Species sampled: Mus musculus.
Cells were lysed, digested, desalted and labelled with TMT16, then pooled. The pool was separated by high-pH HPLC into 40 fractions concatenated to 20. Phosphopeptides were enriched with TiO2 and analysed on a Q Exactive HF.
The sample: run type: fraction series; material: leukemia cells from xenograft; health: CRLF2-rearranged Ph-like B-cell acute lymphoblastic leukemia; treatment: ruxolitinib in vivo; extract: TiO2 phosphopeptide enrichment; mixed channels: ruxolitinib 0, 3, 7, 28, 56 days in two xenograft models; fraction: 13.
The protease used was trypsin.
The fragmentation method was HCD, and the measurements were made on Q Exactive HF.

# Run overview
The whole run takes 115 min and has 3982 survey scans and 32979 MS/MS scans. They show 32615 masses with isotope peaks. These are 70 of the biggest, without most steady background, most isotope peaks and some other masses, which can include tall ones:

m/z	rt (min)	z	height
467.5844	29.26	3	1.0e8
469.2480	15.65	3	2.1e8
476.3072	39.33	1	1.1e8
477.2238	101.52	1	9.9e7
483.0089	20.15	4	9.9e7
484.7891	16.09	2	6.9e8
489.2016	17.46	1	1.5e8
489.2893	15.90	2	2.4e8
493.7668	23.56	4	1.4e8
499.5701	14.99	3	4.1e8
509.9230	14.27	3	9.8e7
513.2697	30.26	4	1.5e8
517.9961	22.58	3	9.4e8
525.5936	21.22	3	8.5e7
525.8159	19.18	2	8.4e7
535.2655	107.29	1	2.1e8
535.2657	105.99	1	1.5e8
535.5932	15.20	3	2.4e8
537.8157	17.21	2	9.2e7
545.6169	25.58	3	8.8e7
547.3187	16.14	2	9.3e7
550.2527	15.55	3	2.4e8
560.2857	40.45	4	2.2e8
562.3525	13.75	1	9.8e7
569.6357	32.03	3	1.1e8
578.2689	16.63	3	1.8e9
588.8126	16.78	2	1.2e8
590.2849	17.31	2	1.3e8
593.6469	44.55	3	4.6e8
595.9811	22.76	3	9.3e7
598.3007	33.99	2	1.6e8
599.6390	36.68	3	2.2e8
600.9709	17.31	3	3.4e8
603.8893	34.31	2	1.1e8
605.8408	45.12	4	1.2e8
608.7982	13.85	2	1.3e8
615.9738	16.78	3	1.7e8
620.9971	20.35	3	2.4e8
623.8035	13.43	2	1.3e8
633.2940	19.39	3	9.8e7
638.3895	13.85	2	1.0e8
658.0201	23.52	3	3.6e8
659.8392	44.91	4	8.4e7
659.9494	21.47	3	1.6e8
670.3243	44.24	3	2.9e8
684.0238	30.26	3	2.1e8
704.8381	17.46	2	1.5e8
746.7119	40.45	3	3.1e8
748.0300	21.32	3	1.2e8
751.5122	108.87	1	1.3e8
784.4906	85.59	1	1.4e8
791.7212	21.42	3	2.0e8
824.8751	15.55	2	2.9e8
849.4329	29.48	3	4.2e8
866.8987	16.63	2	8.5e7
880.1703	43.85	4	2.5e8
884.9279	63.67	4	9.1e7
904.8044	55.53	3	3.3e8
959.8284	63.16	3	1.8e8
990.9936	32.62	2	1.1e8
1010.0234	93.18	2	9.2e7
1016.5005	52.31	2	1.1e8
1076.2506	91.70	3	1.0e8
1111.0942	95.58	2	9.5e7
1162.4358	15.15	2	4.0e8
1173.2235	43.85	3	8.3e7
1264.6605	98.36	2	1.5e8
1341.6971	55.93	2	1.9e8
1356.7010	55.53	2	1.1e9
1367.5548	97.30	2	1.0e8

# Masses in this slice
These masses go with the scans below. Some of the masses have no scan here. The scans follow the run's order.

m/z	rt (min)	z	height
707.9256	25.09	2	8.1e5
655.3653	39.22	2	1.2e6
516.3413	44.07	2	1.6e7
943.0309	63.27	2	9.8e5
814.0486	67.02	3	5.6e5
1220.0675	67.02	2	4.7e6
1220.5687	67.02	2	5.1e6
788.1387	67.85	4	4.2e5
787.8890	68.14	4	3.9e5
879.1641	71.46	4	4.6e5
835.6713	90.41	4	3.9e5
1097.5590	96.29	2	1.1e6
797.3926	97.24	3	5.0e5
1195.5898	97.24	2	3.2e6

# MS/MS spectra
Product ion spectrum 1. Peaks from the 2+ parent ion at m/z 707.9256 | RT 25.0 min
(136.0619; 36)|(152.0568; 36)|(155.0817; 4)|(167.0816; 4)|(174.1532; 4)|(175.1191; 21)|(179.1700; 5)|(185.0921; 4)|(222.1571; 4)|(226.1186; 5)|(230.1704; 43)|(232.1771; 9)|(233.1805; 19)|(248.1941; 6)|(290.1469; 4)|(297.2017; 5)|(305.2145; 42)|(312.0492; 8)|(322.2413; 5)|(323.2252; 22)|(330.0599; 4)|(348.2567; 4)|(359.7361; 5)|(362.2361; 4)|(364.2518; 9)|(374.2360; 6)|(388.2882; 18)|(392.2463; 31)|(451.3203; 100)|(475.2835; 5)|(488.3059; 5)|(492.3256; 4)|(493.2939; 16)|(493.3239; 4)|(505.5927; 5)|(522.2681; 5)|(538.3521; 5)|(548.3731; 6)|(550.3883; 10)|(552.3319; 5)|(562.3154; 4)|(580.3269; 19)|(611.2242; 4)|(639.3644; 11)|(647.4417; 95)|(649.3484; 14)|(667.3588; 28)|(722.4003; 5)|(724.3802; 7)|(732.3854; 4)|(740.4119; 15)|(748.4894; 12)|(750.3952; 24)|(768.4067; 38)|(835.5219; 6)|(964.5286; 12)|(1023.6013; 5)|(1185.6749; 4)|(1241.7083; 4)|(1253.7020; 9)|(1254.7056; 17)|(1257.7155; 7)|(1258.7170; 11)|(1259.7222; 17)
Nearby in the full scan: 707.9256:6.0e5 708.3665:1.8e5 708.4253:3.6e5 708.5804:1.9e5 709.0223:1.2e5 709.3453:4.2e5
Possible sequences:
#1 [+304.2071]-STSSTPVK[+304.2071] 0.99
Fragment matches:
(136.0619; 36) (?)|(152.0568; 36) (?)|(155.0817; 4) (?)|(167.0816; 4) (?)|(174.1532; 4) (?)|(175.1191; 21) (?)|(179.1700; 5) (?)|(185.0921; 4) (?)|(222.1571; 4) (?)|(226.1186; 5) (?)|(230.1704; 43) (?)|(232.1771; 9) (?)|(233.1805; 19) (?)|(248.1941; 6) (?)|(290.1469; 4) (?)|(297.2017; 5) (?)|(305.2145; 42) (intact tag)|(312.0492; 8) (?)|(322.2413; 5) (?)|(323.2252; 22) (?)|(330.0599; 4) (?)|(348.2567; 4) (?)|(359.7361; 5) (?)|(362.2361; 4) (?)|(364.2518; 9) (a1)|(374.2360; 6) (?)|(388.2882; 18) (?)|(392.2463; 31) (b1)|(451.3203; 100) (y1)|(475.2835; 5) (b2-18)|(488.3059; 5) (?)|(492.3256; 4) (?)|(493.2939; 16) (b2)|(493.3239; 4) (?)|(505.5927; 5) (?)|(522.2681; 5) (?)|(538.3521; 5) (?)|(548.3731; 6) (?)|(550.3883; 10) (y2)|(552.3319; 5) (a3)|(562.3154; 4) (b3-18)|(580.3269; 19) (b3)|(611.2242; 4) (?)|(639.3644; 11) (a4)|(647.4417; 95) (y3)|(649.3484; 14) (b4-18)|(667.3588; 28) (b4)|(722.4003; 5) (?)|(724.3802; 7) (?)|(732.3854; 4) (?)|(740.4119; 15) (a5)|(748.4894; 12) (y4)|(750.3952; 24) (b5-18)|(768.4067; 38) (b5)|(835.5219; 6) (y5)|(964.5286; 12) (b7)|(1023.6013; 5) (y7)|(1185.6749; 4) (?)|(1241.7083; 4) (?)|(1253.7020; 9) (?)|(1254.7056; 17) (?)|(1257.7155; 7) (?)|(1258.7170; 11) (?)|(1259.7222; 17) (?)

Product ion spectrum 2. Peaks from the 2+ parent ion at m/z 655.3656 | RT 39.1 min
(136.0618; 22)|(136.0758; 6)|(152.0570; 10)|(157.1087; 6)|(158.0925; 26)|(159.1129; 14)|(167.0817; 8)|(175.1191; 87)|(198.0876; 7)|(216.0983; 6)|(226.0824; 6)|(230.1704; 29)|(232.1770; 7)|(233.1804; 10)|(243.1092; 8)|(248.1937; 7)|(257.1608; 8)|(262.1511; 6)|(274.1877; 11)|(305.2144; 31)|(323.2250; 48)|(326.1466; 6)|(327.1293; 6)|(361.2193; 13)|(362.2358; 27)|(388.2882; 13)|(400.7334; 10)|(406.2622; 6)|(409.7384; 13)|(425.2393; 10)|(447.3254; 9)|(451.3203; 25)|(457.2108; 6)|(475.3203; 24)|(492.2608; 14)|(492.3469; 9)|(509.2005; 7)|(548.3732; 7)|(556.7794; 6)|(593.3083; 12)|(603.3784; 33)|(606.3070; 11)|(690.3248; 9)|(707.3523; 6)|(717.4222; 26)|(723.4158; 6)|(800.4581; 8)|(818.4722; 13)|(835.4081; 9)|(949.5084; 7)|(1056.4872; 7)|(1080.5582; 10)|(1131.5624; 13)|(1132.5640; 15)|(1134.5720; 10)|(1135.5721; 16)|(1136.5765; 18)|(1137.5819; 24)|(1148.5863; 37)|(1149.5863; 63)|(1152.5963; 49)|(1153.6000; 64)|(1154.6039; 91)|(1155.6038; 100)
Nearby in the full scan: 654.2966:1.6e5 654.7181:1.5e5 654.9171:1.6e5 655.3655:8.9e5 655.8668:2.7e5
Possible sequences:
#1 [+304.2071]-GLQNTMSVR 0.99
Fragment matches:
(136.0618; 22) (?)|(136.0758; 6) (?)|(152.0570; 10) (?)|(157.1087; 6) (y1-18)|(158.0925; 26) (y1-17)|(159.1129; 14) (?)|(167.0817; 8) (?)|(175.1191; 87) (y1)|(198.0876; 7) (?)|(216.0983; 6) (?)|(226.0824; 6) (?)|(230.1704; 29) (?)|(232.1770; 7) (?)|(233.1804; 10) (?)|(243.1092; 8) (?)|(248.1937; 7) (?)|(257.1608; 8) (y2-17)|(262.1511; 6) (?)|(274.1877; 11) (y2)|(305.2144; 31) (intact tag)|(323.2250; 48) (?)|(326.1466; 6) (?)|(327.1293; 6) (?)|(361.2193; 13) (y3)|(362.2358; 27) (b1)|(388.2882; 13) (?)|(400.7334; 10) (?)|(406.2622; 6) (?)|(409.7384; 13) (?)|(425.2393; 10) (?)|(447.3254; 9) (a2)|(451.3203; 25) (?)|(457.2108; 6) (?)|(475.3203; 24) (b2)|(492.2608; 14) (y4)|(492.3469; 9) (?)|(509.2005; 7) (?)|(548.3732; 7) (?)|(556.7794; 6) (?)|(593.3083; 12) (y5)|(603.3784; 33) (b3)|(606.3070; 11) (?)|(690.3248; 9) (y6-17)|(707.3523; 6) (y6)|(717.4222; 26) (b4)|(723.4158; 6) (?)|(800.4581; 8) (b5-18)|(818.4722; 13) (b5)|(835.4081; 9) (y7)|(949.5084; 7) (b6)|(1056.4872; 7) (?)|(1080.5582; 10) (?)|(1131.5624; 13) (?)|(1132.5640; 15) (?)|(1134.5720; 10) (?)|(1135.5721; 16) (?)|(1136.5765; 18) (?)|(1137.5819; 24) (?)|(1148.5863; 37) (?)|(1149.5863; 63) (?)|(1152.5963; 49) (?)|(1153.6000; 64) (?)|(1154.6039; 91) (?)|(1155.6038; 100) (?)

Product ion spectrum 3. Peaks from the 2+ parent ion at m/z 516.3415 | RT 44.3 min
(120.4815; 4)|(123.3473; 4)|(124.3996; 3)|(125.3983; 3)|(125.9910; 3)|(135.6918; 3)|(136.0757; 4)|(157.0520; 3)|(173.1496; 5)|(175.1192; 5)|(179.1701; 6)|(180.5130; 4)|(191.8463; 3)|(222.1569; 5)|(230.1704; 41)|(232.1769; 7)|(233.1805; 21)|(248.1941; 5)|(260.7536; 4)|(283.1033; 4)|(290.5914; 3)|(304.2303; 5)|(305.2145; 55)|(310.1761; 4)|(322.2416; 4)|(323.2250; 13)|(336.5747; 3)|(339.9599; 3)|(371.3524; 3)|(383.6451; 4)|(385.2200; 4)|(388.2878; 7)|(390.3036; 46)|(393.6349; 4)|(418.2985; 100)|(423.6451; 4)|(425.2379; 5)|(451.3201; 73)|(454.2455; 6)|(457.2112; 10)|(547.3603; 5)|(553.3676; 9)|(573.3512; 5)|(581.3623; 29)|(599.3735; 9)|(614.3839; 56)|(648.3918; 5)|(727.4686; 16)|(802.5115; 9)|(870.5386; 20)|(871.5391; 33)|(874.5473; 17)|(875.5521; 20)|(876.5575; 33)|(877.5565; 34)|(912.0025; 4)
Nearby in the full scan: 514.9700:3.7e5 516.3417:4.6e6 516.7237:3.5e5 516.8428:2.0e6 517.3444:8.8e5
Possible sequences: none found

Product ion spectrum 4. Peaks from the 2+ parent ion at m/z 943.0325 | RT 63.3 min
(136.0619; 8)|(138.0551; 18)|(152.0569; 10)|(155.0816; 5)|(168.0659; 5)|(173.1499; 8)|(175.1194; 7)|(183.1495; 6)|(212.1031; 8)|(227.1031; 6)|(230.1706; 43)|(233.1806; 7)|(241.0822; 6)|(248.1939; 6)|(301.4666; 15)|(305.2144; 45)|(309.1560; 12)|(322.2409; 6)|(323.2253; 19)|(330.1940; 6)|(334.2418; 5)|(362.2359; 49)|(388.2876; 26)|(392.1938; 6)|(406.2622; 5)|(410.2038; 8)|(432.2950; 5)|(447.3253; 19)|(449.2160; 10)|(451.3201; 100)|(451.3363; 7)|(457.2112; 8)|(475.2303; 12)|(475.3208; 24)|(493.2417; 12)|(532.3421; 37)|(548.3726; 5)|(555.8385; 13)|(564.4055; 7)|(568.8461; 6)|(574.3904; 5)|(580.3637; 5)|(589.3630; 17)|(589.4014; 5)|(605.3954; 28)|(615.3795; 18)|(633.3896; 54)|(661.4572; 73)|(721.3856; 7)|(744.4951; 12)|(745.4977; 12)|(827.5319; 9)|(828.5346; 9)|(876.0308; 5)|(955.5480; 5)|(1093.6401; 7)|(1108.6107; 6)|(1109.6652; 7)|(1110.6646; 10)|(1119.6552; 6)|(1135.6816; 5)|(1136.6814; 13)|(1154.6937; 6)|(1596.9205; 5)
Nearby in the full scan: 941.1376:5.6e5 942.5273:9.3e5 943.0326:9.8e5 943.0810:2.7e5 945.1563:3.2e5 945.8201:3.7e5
Possible sequences:
#1 [+304.2071]-GIGTPPNTT[+79.9663]PIK[+304.2071] as its M+1 isotope 0.80
#2 [+304.2071]-GIGTPPNT[+79.9663]TPIK[+304.2071] as its M+1 isotope 0.05
#3 none of these 0.15
Fragment matches (first sequence):
(136.0619; 8) (?)|(138.0551; 18) (?)|(152.0569; 10) (?)|(155.0816; 5) (?)|(168.0659; 5) (?)|(173.1499; 8) (?)|(175.1194; 7) (?)|(183.1495; 6) (?)|(212.1031; 8) (int. PN)|(227.1031; 6) (?)|(230.1706; 43) (?)|(233.1806; 7) (?)|(241.0822; 6) (?)|(248.1939; 6) (?)|(301.4666; 15) (?)|(305.2144; 45) (intact tag)|(309.1560; 12) (int. PPN)|(322.2409; 6) (?)|(323.2253; 19) (?)|(330.1940; 6) (?)|(334.2418; 5) (a1)|(362.2359; 49) (b1)|(388.2876; 26) (?)|(392.1938; 6) (?)|(406.2622; 5) (?)|(410.2038; 8) (int. TPPN)|(432.2950; 5) (?)|(447.3253; 19) (a2)|(449.2160; 10) (?)|(451.3201; 100) (y1)|(451.3363; 7) (?)|(457.2112; 8) (?)|(475.2303; 12) (?)|(475.3208; 24) (b2)|(493.2417; 12) (?)|(532.3421; 37) (b3)|(548.3726; 5) (?)|(555.8385; 13) (?)|(564.4055; 7) (y2)|(568.8461; 6) (?)|(574.3904; 5) (?)|(580.3637; 5) (?)|(589.3630; 17) (?)|(589.4014; 5) (?)|(605.3954; 28) (a4)|(615.3795; 18) (b4-18)|(633.3896; 54) (b4)|(661.4572; 73) (y3)|(721.3856; 7) (?)|(744.4951; 12) (y4-98)|(745.4977; 12) (y4-98 13C)|(827.5319; 9) (?)|(828.5346; 9) (?)|(876.0308; 5) (?)|(955.5480; 5) (?)|(1093.6401; 7) (?)|(1108.6107; 6) (?)|(1109.6652; 7) (?)|(1110.6646; 10) (?)|(1119.6552; 6) (?)|(1135.6816; 5) (?)|(1136.6814; 13) (?)|(1154.6937; 6) (?)|(1596.9205; 5) (?)

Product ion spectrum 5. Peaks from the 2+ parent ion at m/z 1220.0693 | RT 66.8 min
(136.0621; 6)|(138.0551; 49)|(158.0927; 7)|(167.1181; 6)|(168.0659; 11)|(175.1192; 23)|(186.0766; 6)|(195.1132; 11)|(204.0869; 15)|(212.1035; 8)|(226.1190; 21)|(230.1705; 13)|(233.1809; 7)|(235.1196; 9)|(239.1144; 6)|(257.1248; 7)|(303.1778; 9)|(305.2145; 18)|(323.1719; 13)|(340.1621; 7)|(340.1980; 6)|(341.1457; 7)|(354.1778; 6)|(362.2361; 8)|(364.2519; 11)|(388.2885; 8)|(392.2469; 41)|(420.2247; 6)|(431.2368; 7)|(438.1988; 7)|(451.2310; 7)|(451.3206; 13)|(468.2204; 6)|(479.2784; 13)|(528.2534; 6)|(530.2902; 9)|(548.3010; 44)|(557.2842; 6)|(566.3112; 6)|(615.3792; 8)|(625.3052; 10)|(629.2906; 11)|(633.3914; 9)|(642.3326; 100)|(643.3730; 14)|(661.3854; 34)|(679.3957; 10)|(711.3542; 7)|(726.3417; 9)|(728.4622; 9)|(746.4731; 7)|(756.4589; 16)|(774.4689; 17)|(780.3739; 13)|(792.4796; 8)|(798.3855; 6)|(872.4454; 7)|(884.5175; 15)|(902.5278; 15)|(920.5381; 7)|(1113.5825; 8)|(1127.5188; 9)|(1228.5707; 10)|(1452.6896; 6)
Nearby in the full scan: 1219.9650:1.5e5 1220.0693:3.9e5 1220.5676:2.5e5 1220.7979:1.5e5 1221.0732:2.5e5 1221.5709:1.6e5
Possible sequences:
#1 [+304.2071]-SSS[+79.9663]LIQLTSQNSS[+79.9663]PNQQR 0.80
#2 [+304.2071]-SSSLIQLT[+79.9663]SQNSS[+79.9663]PNQQR 0.15
Fragment matches (first sequence):
(136.0621; 6) (?)|(138.0551; 49) (?)|(158.0927; 7) (y1-17)|(167.1181; 6) (?)|(168.0659; 11) (?)|(175.1192; 23) (y1)|(186.0766; 6) (?)|(195.1132; 11) (?)|(204.0869; 15) (?)|(212.1035; 8) (int. PN)|(226.1190; 21) (?)|(230.1705; 13) (?)|(233.1809; 7) (?)|(235.1196; 9) (?)|(239.1144; 6) (?)|(257.1248; 7) (int. QQ)|(303.1778; 9) (y2)|(305.2145; 18) (intact tag)|(323.1719; 13) (?)|(340.1621; 7) (int. PNQ)|(340.1980; 6) (?)|(341.1457; 7) (?)|(354.1778; 6) (?)|(362.2361; 8) (?)|(364.2519; 11) (a1)|(388.2885; 8) (?)|(392.2469; 41) (b1)|(420.2247; 6) (?)|(431.2368; 7) (y3)|(438.1988; 7) (?)|(451.2310; 7) (?)|(451.3206; 13) (?)|(468.2204; 6) (int. PNQQ)|(479.2784; 13) (b2)|(528.2534; 6) (y4-17)|(530.2902; 9) (?)|(548.3010; 44) (b3-98)|(557.2842; 6) (?)|(566.3112; 6) (?)|(615.3792; 8) (?)|(625.3052; 10) (y5-17)|(629.2906; 11) (?)|(633.3914; 9) (?)|(642.3326; 100) (y5)|(643.3730; 14) (?)|(661.3854; 34) (b4-98)|(679.3957; 10) (?)|(711.3542; 7) (y6-98)|(726.3417; 9) (?)|(728.4622; 9) (?)|(746.4731; 7) (?)|(756.4589; 16) (?)|(774.4689; 17) (b5-98)|(780.3739; 13) (?)|(792.4796; 8) (?)|(798.3855; 6) (y7-98)|(872.4454; 7) (b5)|(884.5175; 15) (?)|(902.5278; 15) (b6-98)|(920.5381; 7) (?)|(1113.5825; 8) (b7)|(1127.5188; 9) (y10-98)|(1228.5707; 10) (y11-98)|(1452.6896; 6) (?)

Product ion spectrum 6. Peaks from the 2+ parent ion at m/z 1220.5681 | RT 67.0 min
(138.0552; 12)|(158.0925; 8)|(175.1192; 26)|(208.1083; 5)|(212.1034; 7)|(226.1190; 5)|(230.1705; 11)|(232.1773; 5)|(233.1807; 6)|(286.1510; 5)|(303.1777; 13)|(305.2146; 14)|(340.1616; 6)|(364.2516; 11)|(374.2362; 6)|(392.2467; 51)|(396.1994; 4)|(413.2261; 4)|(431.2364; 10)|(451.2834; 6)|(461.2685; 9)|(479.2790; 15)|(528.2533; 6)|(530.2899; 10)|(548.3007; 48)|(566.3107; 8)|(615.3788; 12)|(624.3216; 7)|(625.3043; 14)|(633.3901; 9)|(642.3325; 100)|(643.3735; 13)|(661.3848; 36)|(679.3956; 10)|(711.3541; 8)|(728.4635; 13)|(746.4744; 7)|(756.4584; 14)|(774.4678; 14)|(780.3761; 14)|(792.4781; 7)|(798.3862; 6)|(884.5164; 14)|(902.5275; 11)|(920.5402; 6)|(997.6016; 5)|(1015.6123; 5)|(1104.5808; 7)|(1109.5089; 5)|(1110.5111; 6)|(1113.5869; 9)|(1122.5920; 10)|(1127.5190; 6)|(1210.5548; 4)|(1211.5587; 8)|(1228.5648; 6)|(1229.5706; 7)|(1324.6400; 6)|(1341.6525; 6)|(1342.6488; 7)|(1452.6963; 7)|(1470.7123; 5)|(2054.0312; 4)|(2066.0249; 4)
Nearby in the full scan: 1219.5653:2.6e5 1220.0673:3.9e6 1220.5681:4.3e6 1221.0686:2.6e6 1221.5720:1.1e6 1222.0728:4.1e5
Possible sequences:
#1 [+304.2071]-SSS[+79.9663]LIQLTSQNSS[+79.9663]PNQQR as its M+1 isotope 0.95
Fragment matches:
(138.0552; 12) (?)|(158.0925; 8) (y1-17)|(175.1192; 26) (y1)|(208.1083; 5) (?)|(212.1034; 7) (int. PN)|(226.1190; 5) (?)|(230.1705; 11) (?)|(232.1773; 5) (?)|(233.1807; 6) (?)|(286.1510; 5) (y2-17)|(303.1777; 13) (y2)|(305.2146; 14) (intact tag)|(340.1616; 6) (int. PNQ)|(364.2516; 11) (a1)|(374.2362; 6) (?)|(392.2467; 51) (b1)|(396.1994; 4) (?)|(413.2261; 4) (y3-18)|(431.2364; 10) (y3)|(451.2834; 6) (a2)|(461.2685; 9) (b2-18)|(479.2790; 15) (b2)|(528.2533; 6) (y4-17)|(530.2899; 10) (?)|(548.3007; 48) (b3-98)|(566.3107; 8) (?)|(615.3788; 12) (?)|(624.3216; 7) (?)|(625.3043; 14) (y5-17)|(633.3901; 9) (?)|(642.3325; 100) (y5)|(643.3735; 13) (?)|(661.3848; 36) (b4-98)|(679.3956; 10) (?)|(711.3541; 8) (y6-98)|(728.4635; 13) (?)|(746.4744; 7) (?)|(756.4584; 14) (?)|(774.4678; 14) (b5-98)|(780.3761; 14) (?)|(792.4781; 7) (?)|(798.3862; 6) (y7-98)|(884.5164; 14) (?)|(902.5275; 11) (b6-98)|(920.5402; 6) (?)|(997.6016; 5) (?)|(1015.6123; 5) (b7-98)|(1104.5808; 7) (?)|(1109.5089; 5) (?)|(1110.5111; 6) (?)|(1113.5869; 9) (b7)|(1122.5920; 10) (?)|(1127.5190; 6) (y10-98)|(1210.5548; 4) (?)|(1211.5587; 8) (precursor-17^2)|(1228.5648; 6) (y11-98)|(1229.5706; 7) (y11-98 13C)|(1324.6400; 6) (?)|(1341.6525; 6) (y12-98)|(1342.6488; 7) (y12-98 13C)|(1452.6963; 7) (?)|(1470.7123; 5) (?)|(2054.0312; 4) (?)|(2066.0249; 4) (?)

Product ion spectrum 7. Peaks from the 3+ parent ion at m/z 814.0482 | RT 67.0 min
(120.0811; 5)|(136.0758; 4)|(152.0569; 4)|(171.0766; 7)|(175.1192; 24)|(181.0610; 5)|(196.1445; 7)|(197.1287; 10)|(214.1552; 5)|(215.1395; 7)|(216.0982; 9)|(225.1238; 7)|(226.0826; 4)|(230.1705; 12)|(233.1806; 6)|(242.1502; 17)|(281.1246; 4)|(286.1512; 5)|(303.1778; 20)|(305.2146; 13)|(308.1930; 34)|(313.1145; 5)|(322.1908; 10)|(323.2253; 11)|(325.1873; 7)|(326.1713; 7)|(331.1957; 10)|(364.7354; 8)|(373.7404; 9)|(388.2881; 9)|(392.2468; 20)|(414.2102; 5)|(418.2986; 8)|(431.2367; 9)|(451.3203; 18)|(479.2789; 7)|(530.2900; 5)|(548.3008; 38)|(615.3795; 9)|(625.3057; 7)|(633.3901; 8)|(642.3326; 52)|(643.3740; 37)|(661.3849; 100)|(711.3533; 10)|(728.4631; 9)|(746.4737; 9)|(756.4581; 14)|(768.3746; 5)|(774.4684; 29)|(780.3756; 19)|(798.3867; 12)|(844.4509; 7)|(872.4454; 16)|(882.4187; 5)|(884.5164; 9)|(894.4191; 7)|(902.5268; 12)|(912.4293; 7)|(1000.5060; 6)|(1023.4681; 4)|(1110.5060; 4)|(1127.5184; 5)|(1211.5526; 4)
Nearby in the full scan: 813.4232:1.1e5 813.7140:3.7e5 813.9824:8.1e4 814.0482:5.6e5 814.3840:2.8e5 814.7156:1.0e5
Possible sequences:
#1 [+304.2071]-SSS[+79.9663]LIQLTSQNSS[+79.9663]PNQQR as its M+1 isotope 0.90
Fragment matches:
(120.0811; 5) (?)|(136.0758; 4) (?)|(152.0569; 4) (?)|(171.0766; 7) (?)|(175.1192; 24) (y1)|(181.0610; 5) (?)|(196.1445; 7) (?)|(197.1287; 10) (int. LT-18)|(214.1552; 5) (int. IQ-28)|(215.1395; 7) (int. LT)|(216.0982; 9) (int. SQ)|(225.1238; 7) (?)|(226.0826; 4) (?)|(230.1705; 12) (?)|(233.1806; 6) (?)|(242.1502; 17) (int. IQ)|(281.1246; 4) (?)|(286.1512; 5) (y2-17)|(303.1778; 20) (y2)|(305.2146; 13) (intact tag)|(308.1930; 34) (?)|(313.1145; 5) (?)|(322.1908; 10) (?)|(323.2253; 11) (?)|(325.1873; 7) (?)|(326.1713; 7) (?)|(331.1957; 10) (?)|(364.7354; 8) (?)|(373.7404; 9) (?)|(388.2881; 9) (?)|(392.2468; 20) (b1)|(414.2102; 5) (y3-17)|(418.2986; 8) (?)|(431.2367; 9) (y3)|(451.3203; 18) (?)|(479.2789; 7) (b2)|(530.2900; 5) (?)|(548.3008; 38) (b3-98)|(615.3795; 9) (?)|(625.3057; 7) (y5-17)|(633.3901; 8) (?)|(642.3326; 52) (y5)|(643.3740; 37) (?)|(661.3849; 100) (b4-98)|(711.3533; 10) (y6-98)|(728.4631; 9) (?)|(746.4737; 9) (?)|(756.4581; 14) (?)|(768.3746; 5) (?)|(774.4684; 29) (b5-98)|(780.3756; 19) (?)|(798.3867; 12) (y7-98)|(844.4509; 7) (a5)|(872.4454; 16) (b5)|(882.4187; 5) (?)|(884.5164; 9) (?)|(894.4191; 7) (?)|(902.5268; 12) (b6-98)|(912.4293; 7) (y8-98)|(1000.5060; 6) (b6)|(1023.4681; 4) (?)|(1110.5060; 4) (?)|(1127.5184; 5) (y10-98)|(1211.5526; 4) (?)

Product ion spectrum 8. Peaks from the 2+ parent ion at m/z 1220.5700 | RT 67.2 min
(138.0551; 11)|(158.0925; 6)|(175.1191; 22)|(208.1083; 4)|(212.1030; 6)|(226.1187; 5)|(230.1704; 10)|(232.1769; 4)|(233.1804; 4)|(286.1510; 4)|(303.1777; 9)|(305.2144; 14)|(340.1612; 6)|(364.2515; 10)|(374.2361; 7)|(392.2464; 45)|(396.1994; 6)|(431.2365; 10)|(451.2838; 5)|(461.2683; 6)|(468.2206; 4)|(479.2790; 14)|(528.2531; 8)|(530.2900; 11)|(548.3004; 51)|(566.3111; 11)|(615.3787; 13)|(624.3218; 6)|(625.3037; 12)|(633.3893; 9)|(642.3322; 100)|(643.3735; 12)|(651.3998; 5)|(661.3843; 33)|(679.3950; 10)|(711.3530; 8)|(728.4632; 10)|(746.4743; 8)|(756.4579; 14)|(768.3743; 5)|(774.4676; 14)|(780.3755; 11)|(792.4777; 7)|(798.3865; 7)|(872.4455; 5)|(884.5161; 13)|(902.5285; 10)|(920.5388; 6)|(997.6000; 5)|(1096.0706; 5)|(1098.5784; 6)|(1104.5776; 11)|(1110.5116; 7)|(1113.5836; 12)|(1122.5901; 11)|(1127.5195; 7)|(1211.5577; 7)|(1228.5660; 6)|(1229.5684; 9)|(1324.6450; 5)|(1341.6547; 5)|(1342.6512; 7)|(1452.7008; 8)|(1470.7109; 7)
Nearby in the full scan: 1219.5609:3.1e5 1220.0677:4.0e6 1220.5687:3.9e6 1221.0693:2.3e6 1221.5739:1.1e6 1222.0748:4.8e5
Possible sequences:
#1 [+304.2071]-SSS[+79.9663]LIQLTSQNSS[+79.9663]PNQQR as its M+1 isotope 0.95
Fragment matches:
(138.0551; 11) (?)|(158.0925; 6) (y1-17)|(175.1191; 22) (y1)|(208.1083; 4) (?)|(212.1030; 6) (int. PN)|(226.1187; 5) (?)|(230.1704; 10) (?)|(232.1769; 4) (?)|(233.1804; 4) (?)|(286.1510; 4) (y2-17)|(303.1777; 9) (y2)|(305.2144; 14) (intact tag)|(340.1612; 6) (int. PNQ)|(364.2515; 10) (a1)|(374.2361; 7) (?)|(392.2464; 45) (b1)|(396.1994; 6) (?)|(431.2365; 10) (y3)|(451.2838; 5) (a2)|(461.2683; 6) (b2-18)|(468.2206; 4) (int. PNQQ)|(479.2790; 14) (b2)|(528.2531; 8) (y4-17)|(530.2900; 11) (?)|(548.3004; 51) (b3-98)|(566.3111; 11) (?)|(615.3787; 13) (?)|(624.3218; 6) (?)|(625.3037; 12) (y5-17)|(633.3893; 9) (?)|(642.3322; 100) (y5)|(643.3735; 12) (?)|(651.3998; 5) (?)|(661.3843; 33) (b4-98)|(679.3950; 10) (?)|(711.3530; 8) (y6-98)|(728.4632; 10) (?)|(746.4743; 8) (?)|(756.4579; 14) (?)|(768.3743; 5) (?)|(774.4676; 14) (b5-98)|(780.3755; 11) (?)|(792.4777; 7) (?)|(798.3865; 7) (y7-98)|(872.4455; 5) (b5)|(884.5161; 13) (?)|(902.5285; 10) (b6-98)|(920.5388; 6) (?)|(997.6000; 5) (?)|(1096.0706; 5) (?)|(1098.5784; 6) (?)|(1104.5776; 11) (?)|(1110.5116; 7) (?)|(1113.5836; 12) (b7)|(1122.5901; 11) (?)|(1127.5195; 7) (y10-98)|(1211.5577; 7) (precursor-17^2)|(1228.5660; 6) (y11-98)|(1229.5684; 9) (y11-98 13C)|(1324.6450; 5) (?)|(1341.6547; 5) (y12-98)|(1342.6512; 7) (y12-98 13C)|(1452.7008; 8) (?)|(1470.7109; 7) (?)

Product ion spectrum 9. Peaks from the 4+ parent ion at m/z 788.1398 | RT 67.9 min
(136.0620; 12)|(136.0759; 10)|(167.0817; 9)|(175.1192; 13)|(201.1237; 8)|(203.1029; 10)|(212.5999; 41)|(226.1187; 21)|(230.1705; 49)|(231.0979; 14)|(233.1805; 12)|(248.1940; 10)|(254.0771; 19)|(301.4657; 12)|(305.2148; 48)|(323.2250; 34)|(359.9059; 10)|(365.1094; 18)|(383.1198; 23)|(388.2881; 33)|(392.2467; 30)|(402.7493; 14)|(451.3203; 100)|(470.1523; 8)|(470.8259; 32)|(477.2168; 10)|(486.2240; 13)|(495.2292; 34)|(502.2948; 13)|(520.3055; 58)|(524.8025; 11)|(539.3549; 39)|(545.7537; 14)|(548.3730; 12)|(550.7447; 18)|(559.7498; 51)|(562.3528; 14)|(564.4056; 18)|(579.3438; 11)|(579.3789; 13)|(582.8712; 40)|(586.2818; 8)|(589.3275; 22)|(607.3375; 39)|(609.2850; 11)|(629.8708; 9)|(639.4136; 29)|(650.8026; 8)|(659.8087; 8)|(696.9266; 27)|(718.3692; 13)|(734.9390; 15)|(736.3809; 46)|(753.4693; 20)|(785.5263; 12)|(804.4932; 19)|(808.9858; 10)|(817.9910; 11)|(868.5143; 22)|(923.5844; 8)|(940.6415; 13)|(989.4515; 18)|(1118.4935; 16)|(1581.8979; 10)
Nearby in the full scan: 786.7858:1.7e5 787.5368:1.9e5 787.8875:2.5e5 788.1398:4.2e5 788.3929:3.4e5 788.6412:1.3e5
Possible sequences:
#1 [+304.2071]-SQSES[+79.9663]S[+79.9663]DEVTELDLSHGK[+304.2071]K[+304.2071] as its M+1 isotope 0.90
Fragment matches:
(136.0620; 12) (?)|(136.0759; 10) (?)|(167.0817; 9) (?)|(175.1192; 13) (?)|(201.1237; 8) (int. VT)|(203.1029; 10) (int. TE-28)|(212.5999; 41) (?)|(226.1187; 21) (?)|(230.1705; 49) (?)|(231.0979; 14) (int. TE)|(233.1805; 12) (?)|(248.1940; 10) (?)|(254.0771; 19) (?)|(301.4657; 12) (?)|(305.2148; 48) (intact tag)|(323.2250; 34) (?)|(359.9059; 10) (y4^3)|(365.1094; 18) (?)|(383.1198; 23) (?)|(388.2881; 33) (?)|(392.2467; 30) (b1)|(402.7493; 14) (?)|(451.3203; 100) (y1)|(470.1523; 8) (?)|(470.8259; 32) (y3^2)|(477.2168; 10) (?)|(486.2240; 13) (?)|(495.2292; 34) (?)|(502.2948; 13) (b2-18)|(520.3055; 58) (b2)|(524.8025; 11) (?)|(539.3549; 39) (y4^2)|(545.7537; 14) (?)|(548.3730; 12) (?)|(550.7447; 18) (?)|(559.7498; 51) (?)|(562.3528; 14) (?)|(564.4056; 18) (?)|(579.3438; 11) (y10^3)|(579.3789; 13) (?)|(582.8712; 40) (y5^2)|(586.2818; 8) (?)|(589.3275; 22) (b3-18)|(607.3375; 39) (b3)|(609.2850; 11) (?)|(629.8708; 9) (?)|(639.4136; 29) (y6^2)|(650.8026; 8) (?)|(659.8087; 8) (?)|(696.9266; 27) (y7^2)|(718.3692; 13) (b4-18)|(734.9390; 15) (?)|(736.3809; 46) (b4)|(753.4693; 20) (y8^2)|(785.5263; 12) (?)|(804.4932; 19) (?)|(808.9858; 10) (y9-18^2)|(817.9910; 11) (y9^2)|(868.5143; 22) (y10^2)|(923.5844; 8) (?)|(940.6415; 13) (y3)|(989.4515; 18) (?)|(1118.4935; 16) (?)|(1581.8979; 10) (?)

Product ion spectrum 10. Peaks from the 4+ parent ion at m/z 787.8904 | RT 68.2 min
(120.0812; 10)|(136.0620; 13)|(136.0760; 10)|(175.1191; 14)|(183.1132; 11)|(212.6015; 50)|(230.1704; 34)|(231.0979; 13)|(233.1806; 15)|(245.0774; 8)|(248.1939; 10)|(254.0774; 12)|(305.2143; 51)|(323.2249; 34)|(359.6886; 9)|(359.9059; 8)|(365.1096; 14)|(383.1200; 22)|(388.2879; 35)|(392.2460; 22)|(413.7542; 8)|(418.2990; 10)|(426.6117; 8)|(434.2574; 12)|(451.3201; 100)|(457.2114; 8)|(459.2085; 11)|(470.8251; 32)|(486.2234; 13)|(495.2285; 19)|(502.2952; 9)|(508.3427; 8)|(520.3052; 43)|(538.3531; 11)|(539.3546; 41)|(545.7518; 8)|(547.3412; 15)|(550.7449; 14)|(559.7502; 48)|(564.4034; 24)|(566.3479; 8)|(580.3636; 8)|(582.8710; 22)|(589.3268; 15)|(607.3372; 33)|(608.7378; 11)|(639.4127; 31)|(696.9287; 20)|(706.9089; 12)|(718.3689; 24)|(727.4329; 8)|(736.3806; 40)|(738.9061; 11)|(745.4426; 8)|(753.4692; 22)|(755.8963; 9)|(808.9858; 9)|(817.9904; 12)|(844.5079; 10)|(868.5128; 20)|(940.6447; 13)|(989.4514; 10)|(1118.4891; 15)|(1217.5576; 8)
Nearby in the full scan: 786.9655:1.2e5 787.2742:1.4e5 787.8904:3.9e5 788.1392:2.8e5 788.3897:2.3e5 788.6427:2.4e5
Possible sequences:
#1 [+304.2071]-SQSES[+79.9663]S[+79.9663]DEVTELDLSHGK[+304.2071]K[+304.2071] 0.90
Fragment matches:
(120.0812; 10) (?)|(136.0620; 13) (?)|(136.0760; 10) (?)|(175.1191; 14) (?)|(183.1132; 11) (?)|(212.6015; 50) (?)|(230.1704; 34) (?)|(231.0979; 13) (int. TE)|(233.1806; 15) (?)|(245.0774; 8) (int. DE)|(248.1939; 10) (?)|(254.0774; 12) (?)|(305.2143; 51) (intact tag)|(323.2249; 34) (?)|(359.6886; 9) (?)|(359.9059; 8) (y4^3)|(365.1096; 14) (?)|(383.1200; 22) (?)|(388.2879; 35) (?)|(392.2460; 22) (b1)|(413.7542; 8) (?)|(418.2990; 10) (?)|(426.6117; 8) (y6^3)|(434.2574; 12) (?)|(451.3201; 100) (y1)|(457.2114; 8) (?)|(459.2085; 11) (int. EVTE)|(470.8251; 32) (y3^2)|(486.2234; 13) (?)|(495.2285; 19) (?)|(502.2952; 9) (b2-18)|(508.3427; 8) (?)|(520.3052; 43) (b2)|(538.3531; 11) (?)|(539.3546; 41) (y4^2)|(545.7518; 8) (?)|(547.3412; 15) (?)|(550.7449; 14) (?)|(559.7502; 48) (?)|(564.4034; 24) (?)|(566.3479; 8) (?)|(580.3636; 8) (?)|(582.8710; 22) (y5^2)|(589.3268; 15) (b3-18)|(607.3372; 33) (b3)|(608.7378; 11) (?)|(639.4127; 31) (y6^2)|(696.9287; 20) (y7^2)|(706.9089; 12) (?)|(718.3689; 24) (b4-18)|(727.4329; 8) (?)|(736.3806; 40) (b4)|(738.9061; 11) (?)|(745.4426; 8) (?)|(753.4692; 22) (y8^2)|(755.8963; 9) (?)|(808.9858; 9) (y9-18^2)|(817.9904; 12) (y9^2)|(844.5079; 10) (?)|(868.5128; 20) (y10^2)|(940.6447; 13) (y3)|(989.4514; 10) (?)|(1118.4891; 15) (?)|(1217.5576; 8) (?)

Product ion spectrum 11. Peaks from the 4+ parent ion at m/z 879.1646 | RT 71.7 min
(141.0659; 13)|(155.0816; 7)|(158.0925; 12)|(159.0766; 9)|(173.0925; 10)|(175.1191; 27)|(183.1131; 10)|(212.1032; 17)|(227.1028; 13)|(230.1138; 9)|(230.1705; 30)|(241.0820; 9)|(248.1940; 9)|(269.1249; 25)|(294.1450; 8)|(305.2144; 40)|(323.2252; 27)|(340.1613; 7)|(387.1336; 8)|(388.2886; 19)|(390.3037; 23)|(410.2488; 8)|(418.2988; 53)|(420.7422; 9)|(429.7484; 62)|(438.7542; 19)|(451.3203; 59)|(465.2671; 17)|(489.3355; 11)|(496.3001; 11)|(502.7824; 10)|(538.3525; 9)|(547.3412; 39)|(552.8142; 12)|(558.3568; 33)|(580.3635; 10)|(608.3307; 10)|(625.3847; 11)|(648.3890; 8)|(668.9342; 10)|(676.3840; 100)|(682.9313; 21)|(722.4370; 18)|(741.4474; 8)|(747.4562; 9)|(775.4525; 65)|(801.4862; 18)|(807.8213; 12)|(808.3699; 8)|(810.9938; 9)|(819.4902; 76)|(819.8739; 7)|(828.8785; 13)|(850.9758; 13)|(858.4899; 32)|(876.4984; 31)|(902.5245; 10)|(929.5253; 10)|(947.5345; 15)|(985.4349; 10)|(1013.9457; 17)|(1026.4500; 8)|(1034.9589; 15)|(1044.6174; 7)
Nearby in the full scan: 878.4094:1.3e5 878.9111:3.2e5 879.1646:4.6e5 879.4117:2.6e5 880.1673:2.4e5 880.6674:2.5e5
Possible sequences:
#1 [+304.2071]-LEEVTAGTQLGPEEPC[+57.0215]EQEDDNRS[+79.9663]LRR as its M+1 isotope 0.65
#2 [+304.2071]-LEEVTAGT[+79.9663]QLGPEEPC[+57.0215]EQEDDNRSLRR as its M+1 isotope 0.25
Fragment matches (first sequence):
(141.0659; 13) (?)|(155.0816; 7) (?)|(158.0925; 12) (y1-17)|(159.0766; 9) (?)|(173.0925; 10) (?)|(175.1191; 27) (y1)|(183.1131; 10) (?)|(212.1032; 17) (int. TAG-18)|(227.1028; 13) (?)|(230.1138; 9) (int. TAG)|(230.1705; 30) (?)|(241.0820; 9) (?)|(248.1940; 9) (?)|(269.1249; 25) (?)|(294.1450; 8) (?)|(305.2144; 40) (intact tag)|(323.2252; 27) (?)|(340.1613; 7) (?)|(387.1336; 8) (int. EPC[+57.0215])|(388.2886; 19) (?)|(390.3037; 23) (a1)|(410.2488; 8) (?)|(418.2988; 53) (b1)|(420.7422; 9) (?)|(429.7484; 62) (?)|(438.7542; 19) (?)|(451.3203; 59) (?)|(465.2671; 17) (?)|(489.3355; 11) (?)|(496.3001; 11) (?)|(502.7824; 10) (?)|(538.3525; 9) (?)|(547.3412; 39) (b2)|(552.8142; 12) (?)|(558.3568; 33) (?)|(580.3635; 10) (?)|(608.3307; 10) (?)|(625.3847; 11) (?)|(648.3890; 8) (a3)|(668.9342; 10) (?)|(676.3840; 100) (b3)|(682.9313; 21) (?)|(722.4370; 18) (?)|(741.4474; 8) (?)|(747.4562; 9) (a4)|(775.4525; 65) (b4)|(801.4862; 18) (?)|(807.8213; 12) (?)|(808.3699; 8) (?)|(810.9938; 9) (?)|(819.4902; 76) (?)|(819.8739; 7) (?)|(828.8785; 13) (y13-98^2)|(850.9758; 13) (?)|(858.4899; 32) (b5-18)|(876.4984; 31) (b5)|(902.5245; 10) (?)|(929.5253; 10) (b6-18)|(947.5345; 15) (b6)|(985.4349; 10) (?)|(1013.9457; 17) (?)|(1026.4500; 8) (?)|(1034.9589; 15) (y17-98^2)|(1044.6174; 7) (?)

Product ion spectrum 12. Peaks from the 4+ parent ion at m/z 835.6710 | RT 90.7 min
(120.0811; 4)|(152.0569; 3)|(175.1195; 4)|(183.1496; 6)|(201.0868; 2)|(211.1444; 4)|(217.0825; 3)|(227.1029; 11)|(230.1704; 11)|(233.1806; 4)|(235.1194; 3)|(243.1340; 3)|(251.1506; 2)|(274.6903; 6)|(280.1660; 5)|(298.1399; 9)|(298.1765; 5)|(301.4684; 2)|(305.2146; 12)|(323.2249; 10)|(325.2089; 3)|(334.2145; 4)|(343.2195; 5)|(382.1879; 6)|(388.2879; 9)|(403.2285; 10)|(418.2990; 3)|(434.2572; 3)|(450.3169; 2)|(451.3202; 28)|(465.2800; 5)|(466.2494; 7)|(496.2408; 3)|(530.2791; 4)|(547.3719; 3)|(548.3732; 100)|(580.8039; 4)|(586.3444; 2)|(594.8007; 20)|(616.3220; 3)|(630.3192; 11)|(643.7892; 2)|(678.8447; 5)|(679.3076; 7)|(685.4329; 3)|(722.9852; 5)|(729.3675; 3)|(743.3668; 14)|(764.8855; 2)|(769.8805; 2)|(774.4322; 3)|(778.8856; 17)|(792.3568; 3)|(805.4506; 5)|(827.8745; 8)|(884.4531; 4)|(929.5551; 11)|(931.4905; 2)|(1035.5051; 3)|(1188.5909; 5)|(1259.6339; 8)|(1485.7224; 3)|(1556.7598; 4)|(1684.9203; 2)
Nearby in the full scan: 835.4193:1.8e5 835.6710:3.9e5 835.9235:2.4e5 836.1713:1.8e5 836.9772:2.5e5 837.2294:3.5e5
Possible sequences: unidentified

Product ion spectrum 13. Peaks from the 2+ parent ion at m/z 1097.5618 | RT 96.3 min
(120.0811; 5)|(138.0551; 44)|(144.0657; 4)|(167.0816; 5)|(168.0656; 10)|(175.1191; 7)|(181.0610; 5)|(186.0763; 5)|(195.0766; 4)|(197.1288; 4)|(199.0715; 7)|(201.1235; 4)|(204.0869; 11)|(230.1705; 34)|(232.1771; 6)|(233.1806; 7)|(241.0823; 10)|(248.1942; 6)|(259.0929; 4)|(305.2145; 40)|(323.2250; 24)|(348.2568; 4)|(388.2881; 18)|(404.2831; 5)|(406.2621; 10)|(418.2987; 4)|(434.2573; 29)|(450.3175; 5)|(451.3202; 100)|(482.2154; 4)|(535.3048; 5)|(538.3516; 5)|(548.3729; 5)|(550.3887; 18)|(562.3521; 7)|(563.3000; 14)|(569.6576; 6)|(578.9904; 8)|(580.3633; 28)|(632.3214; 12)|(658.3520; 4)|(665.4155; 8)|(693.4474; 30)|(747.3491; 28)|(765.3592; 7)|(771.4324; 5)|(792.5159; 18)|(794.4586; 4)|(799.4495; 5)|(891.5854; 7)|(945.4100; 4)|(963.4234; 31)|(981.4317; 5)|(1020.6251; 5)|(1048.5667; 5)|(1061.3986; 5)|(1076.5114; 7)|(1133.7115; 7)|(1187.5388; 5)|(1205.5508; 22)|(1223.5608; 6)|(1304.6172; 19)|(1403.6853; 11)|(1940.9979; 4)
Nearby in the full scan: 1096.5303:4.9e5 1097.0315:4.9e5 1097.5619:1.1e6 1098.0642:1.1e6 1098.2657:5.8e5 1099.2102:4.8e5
Possible sequences:
#1 [+304.2071]-EESDT[+79.9663]DLEVVLEK[+304.2071] 0.85
#2 [+304.2071]-EES[+79.9663]DTDLEVVLEK[+304.2071] 0.15
Fragment matches (first sequence):
(120.0811; 5) (?)|(138.0551; 44) (?)|(144.0657; 4) (?)|(167.0816; 5) (?)|(168.0656; 10) (?)|(175.1191; 7) (?)|(181.0610; 5) (?)|(186.0763; 5) (?)|(195.0766; 4) (?)|(197.1288; 4) (?)|(199.0715; 7) (?)|(201.1235; 4) (?)|(204.0869; 11) (?)|(230.1705; 34) (?)|(232.1771; 6) (?)|(233.1806; 7) (?)|(241.0823; 10) (?)|(248.1942; 6) (?)|(259.0929; 4) (?)|(305.2145; 40) (intact tag)|(323.2250; 24) (?)|(348.2568; 4) (?)|(388.2881; 18) (?)|(404.2831; 5) (?)|(406.2621; 10) (a1)|(418.2987; 4) (?)|(434.2573; 29) (b1)|(450.3175; 5) (?)|(451.3202; 100) (y1)|(482.2154; 4) (?)|(535.3048; 5) (a2)|(538.3516; 5) (?)|(548.3729; 5) (?)|(550.3887; 18) (?)|(562.3521; 7) (y2-18)|(563.3000; 14) (b2)|(569.6576; 6) (?)|(578.9904; 8) (?)|(580.3633; 28) (y2)|(632.3214; 12) (b3-18)|(658.3520; 4) (?)|(665.4155; 8) (?)|(693.4474; 30) (y3)|(747.3491; 28) (b4-18)|(765.3592; 7) (b4)|(771.4324; 5) (?)|(792.5159; 18) (y4)|(794.4586; 4) (?)|(799.4495; 5) (?)|(891.5854; 7) (y5)|(945.4100; 4) (?)|(963.4234; 31) (b6-98)|(981.4317; 5) (?)|(1020.6251; 5) (y6)|(1048.5667; 5) (precursor-98^2)|(1061.3986; 5) (b6)|(1076.5114; 7) (b7-98)|(1133.7115; 7) (y7)|(1187.5388; 5) (?)|(1205.5508; 22) (b8-98)|(1223.5608; 6) (?)|(1304.6172; 19) (b9-98)|(1403.6853; 11) (b10-98)|(1940.9979; 4) (?)

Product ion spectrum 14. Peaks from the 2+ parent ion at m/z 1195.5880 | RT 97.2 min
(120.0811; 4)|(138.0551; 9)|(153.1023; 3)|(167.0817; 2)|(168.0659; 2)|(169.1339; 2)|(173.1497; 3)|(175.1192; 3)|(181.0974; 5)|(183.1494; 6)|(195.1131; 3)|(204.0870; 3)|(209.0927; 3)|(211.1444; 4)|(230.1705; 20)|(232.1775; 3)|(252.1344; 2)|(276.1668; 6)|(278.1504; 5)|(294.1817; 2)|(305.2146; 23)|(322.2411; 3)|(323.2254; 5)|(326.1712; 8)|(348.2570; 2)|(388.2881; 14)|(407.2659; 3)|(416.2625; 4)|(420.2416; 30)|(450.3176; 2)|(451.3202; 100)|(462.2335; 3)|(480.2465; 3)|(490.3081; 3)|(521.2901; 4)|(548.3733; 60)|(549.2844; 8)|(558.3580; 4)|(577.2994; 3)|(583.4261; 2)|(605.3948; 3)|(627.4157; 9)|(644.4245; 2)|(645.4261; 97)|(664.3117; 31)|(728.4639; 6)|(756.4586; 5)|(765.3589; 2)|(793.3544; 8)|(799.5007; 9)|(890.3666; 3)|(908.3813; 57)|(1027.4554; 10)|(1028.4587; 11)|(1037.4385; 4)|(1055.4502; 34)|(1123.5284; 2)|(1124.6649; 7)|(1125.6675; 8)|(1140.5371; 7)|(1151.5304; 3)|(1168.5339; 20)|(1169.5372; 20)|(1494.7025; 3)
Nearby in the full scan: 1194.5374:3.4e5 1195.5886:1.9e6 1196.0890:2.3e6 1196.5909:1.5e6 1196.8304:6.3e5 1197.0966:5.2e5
Possible sequences:
#1 [+304.2071]-DEDEDFLPLDAT[+79.9663]PPK[+304.2071] 0.99
Fragment matches:
(120.0811; 4) (Imm-F)|(138.0551; 9) (?)|(153.1023; 3) (?)|(167.0817; 2) (?)|(168.0659; 2) (?)|(169.1339; 2) (?)|(173.1497; 3) (?)|(175.1192; 3) (?)|(181.0974; 5) (?)|(183.1494; 6) (int. LP-28)|(195.1131; 3) (int. PP)|(204.0870; 3) (?)|(209.0927; 3) (?)|(211.1444; 4) (int. LP)|(230.1705; 20) (?)|(232.1775; 3) (?)|(252.1344; 2) (?)|(276.1668; 6) (?)|(278.1504; 5) (?)|(294.1817; 2) (?)|(305.2146; 23) (intact tag)|(322.2411; 3) (?)|(323.2254; 5) (?)|(326.1712; 8) (int. PLD)|(348.2570; 2) (?)|(388.2881; 14) (?)|(407.2659; 3) (?)|(416.2625; 4) (?)|(420.2416; 30) (b1)|(450.3176; 2) (?)|(451.3202; 100) (y1)|(462.2335; 3) (?)|(480.2465; 3) (?)|(490.3081; 3) (?)|(521.2901; 4) (a2)|(548.3733; 60) (y2)|(549.2844; 8) (b2)|(558.3580; 4) (?)|(577.2994; 3) (?)|(583.4261; 2) (?)|(605.3948; 3) (?)|(627.4157; 9) (y3-18)|(644.4245; 2) (?)|(645.4261; 97) (y3)|(664.3117; 31) (b3)|(728.4639; 6) (y4-98)|(756.4586; 5) (?)|(765.3589; 2) (a4)|(793.3544; 8) (b4)|(799.5007; 9) (y5-98)|(890.3666; 3) (b5-18)|(908.3813; 57) (b5)|(1027.4554; 10) (a6)|(1028.4587; 11) (a6 13C)|(1037.4385; 4) (b6-18)|(1055.4502; 34) (b6)|(1123.5284; 2) (?)|(1124.6649; 7) (y8-98)|(1125.6675; 8) (y8-98 13C)|(1140.5371; 7) (a7)|(1151.5304; 3) (?)|(1168.5339; 20) (b7)|(1169.5372; 20) (b7 13C)|(1494.7025; 3) (?)

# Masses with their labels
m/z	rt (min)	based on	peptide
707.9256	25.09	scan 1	[+304.2071]-STSSTPVK[+304.2071]
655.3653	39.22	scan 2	[+304.2071]-GLQNTMSVR
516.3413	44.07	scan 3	no label
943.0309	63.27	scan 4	[+304.2071]-GIGTPPNTT[+79.9663]PIK[+304.2071] as its M+1 isotope (site uncertain)
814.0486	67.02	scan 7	[+304.2071]-SSS[+79.9663]LIQLTSQNSS[+79.9663]PNQQR as its M+1 isotope
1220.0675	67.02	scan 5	[+304.2071]-SSS[+79.9663]LIQLTSQNSS[+79.9663]PNQQR (site uncertain)
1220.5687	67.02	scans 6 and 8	[+304.2071]-SSS[+79.9663]LIQLTSQNSS[+79.9663]PNQQR as its M+1 isotope
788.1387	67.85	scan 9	[+304.2071]-SQSES[+79.9663]S[+79.9663]DEVTELDLSHGK[+304.2071]K[+304.2071] as its M+1 isotope
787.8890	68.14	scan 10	[+304.2071]-SQSES[+79.9663]S[+79.9663]DEVTELDLSHGK[+304.2071]K[+304.2071]
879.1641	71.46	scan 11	[+304.2071]-LEEVTAGTQLGPEEPC[+57.0215]EQEDDNRS[+79.9663]LRR as its M+1 isotope (site uncertain)
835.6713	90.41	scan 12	no label
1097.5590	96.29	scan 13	[+304.2071]-EESDT[+79.9663]DLEVVLEK[+304.2071] (site uncertain)
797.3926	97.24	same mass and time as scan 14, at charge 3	[+304.2071]-DEDEDFLPLDAT[+79.9663]PPK[+304.2071]
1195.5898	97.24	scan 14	[+304.2071]-DEDEDFLPLDAT[+79.9663]PPK[+304.2071]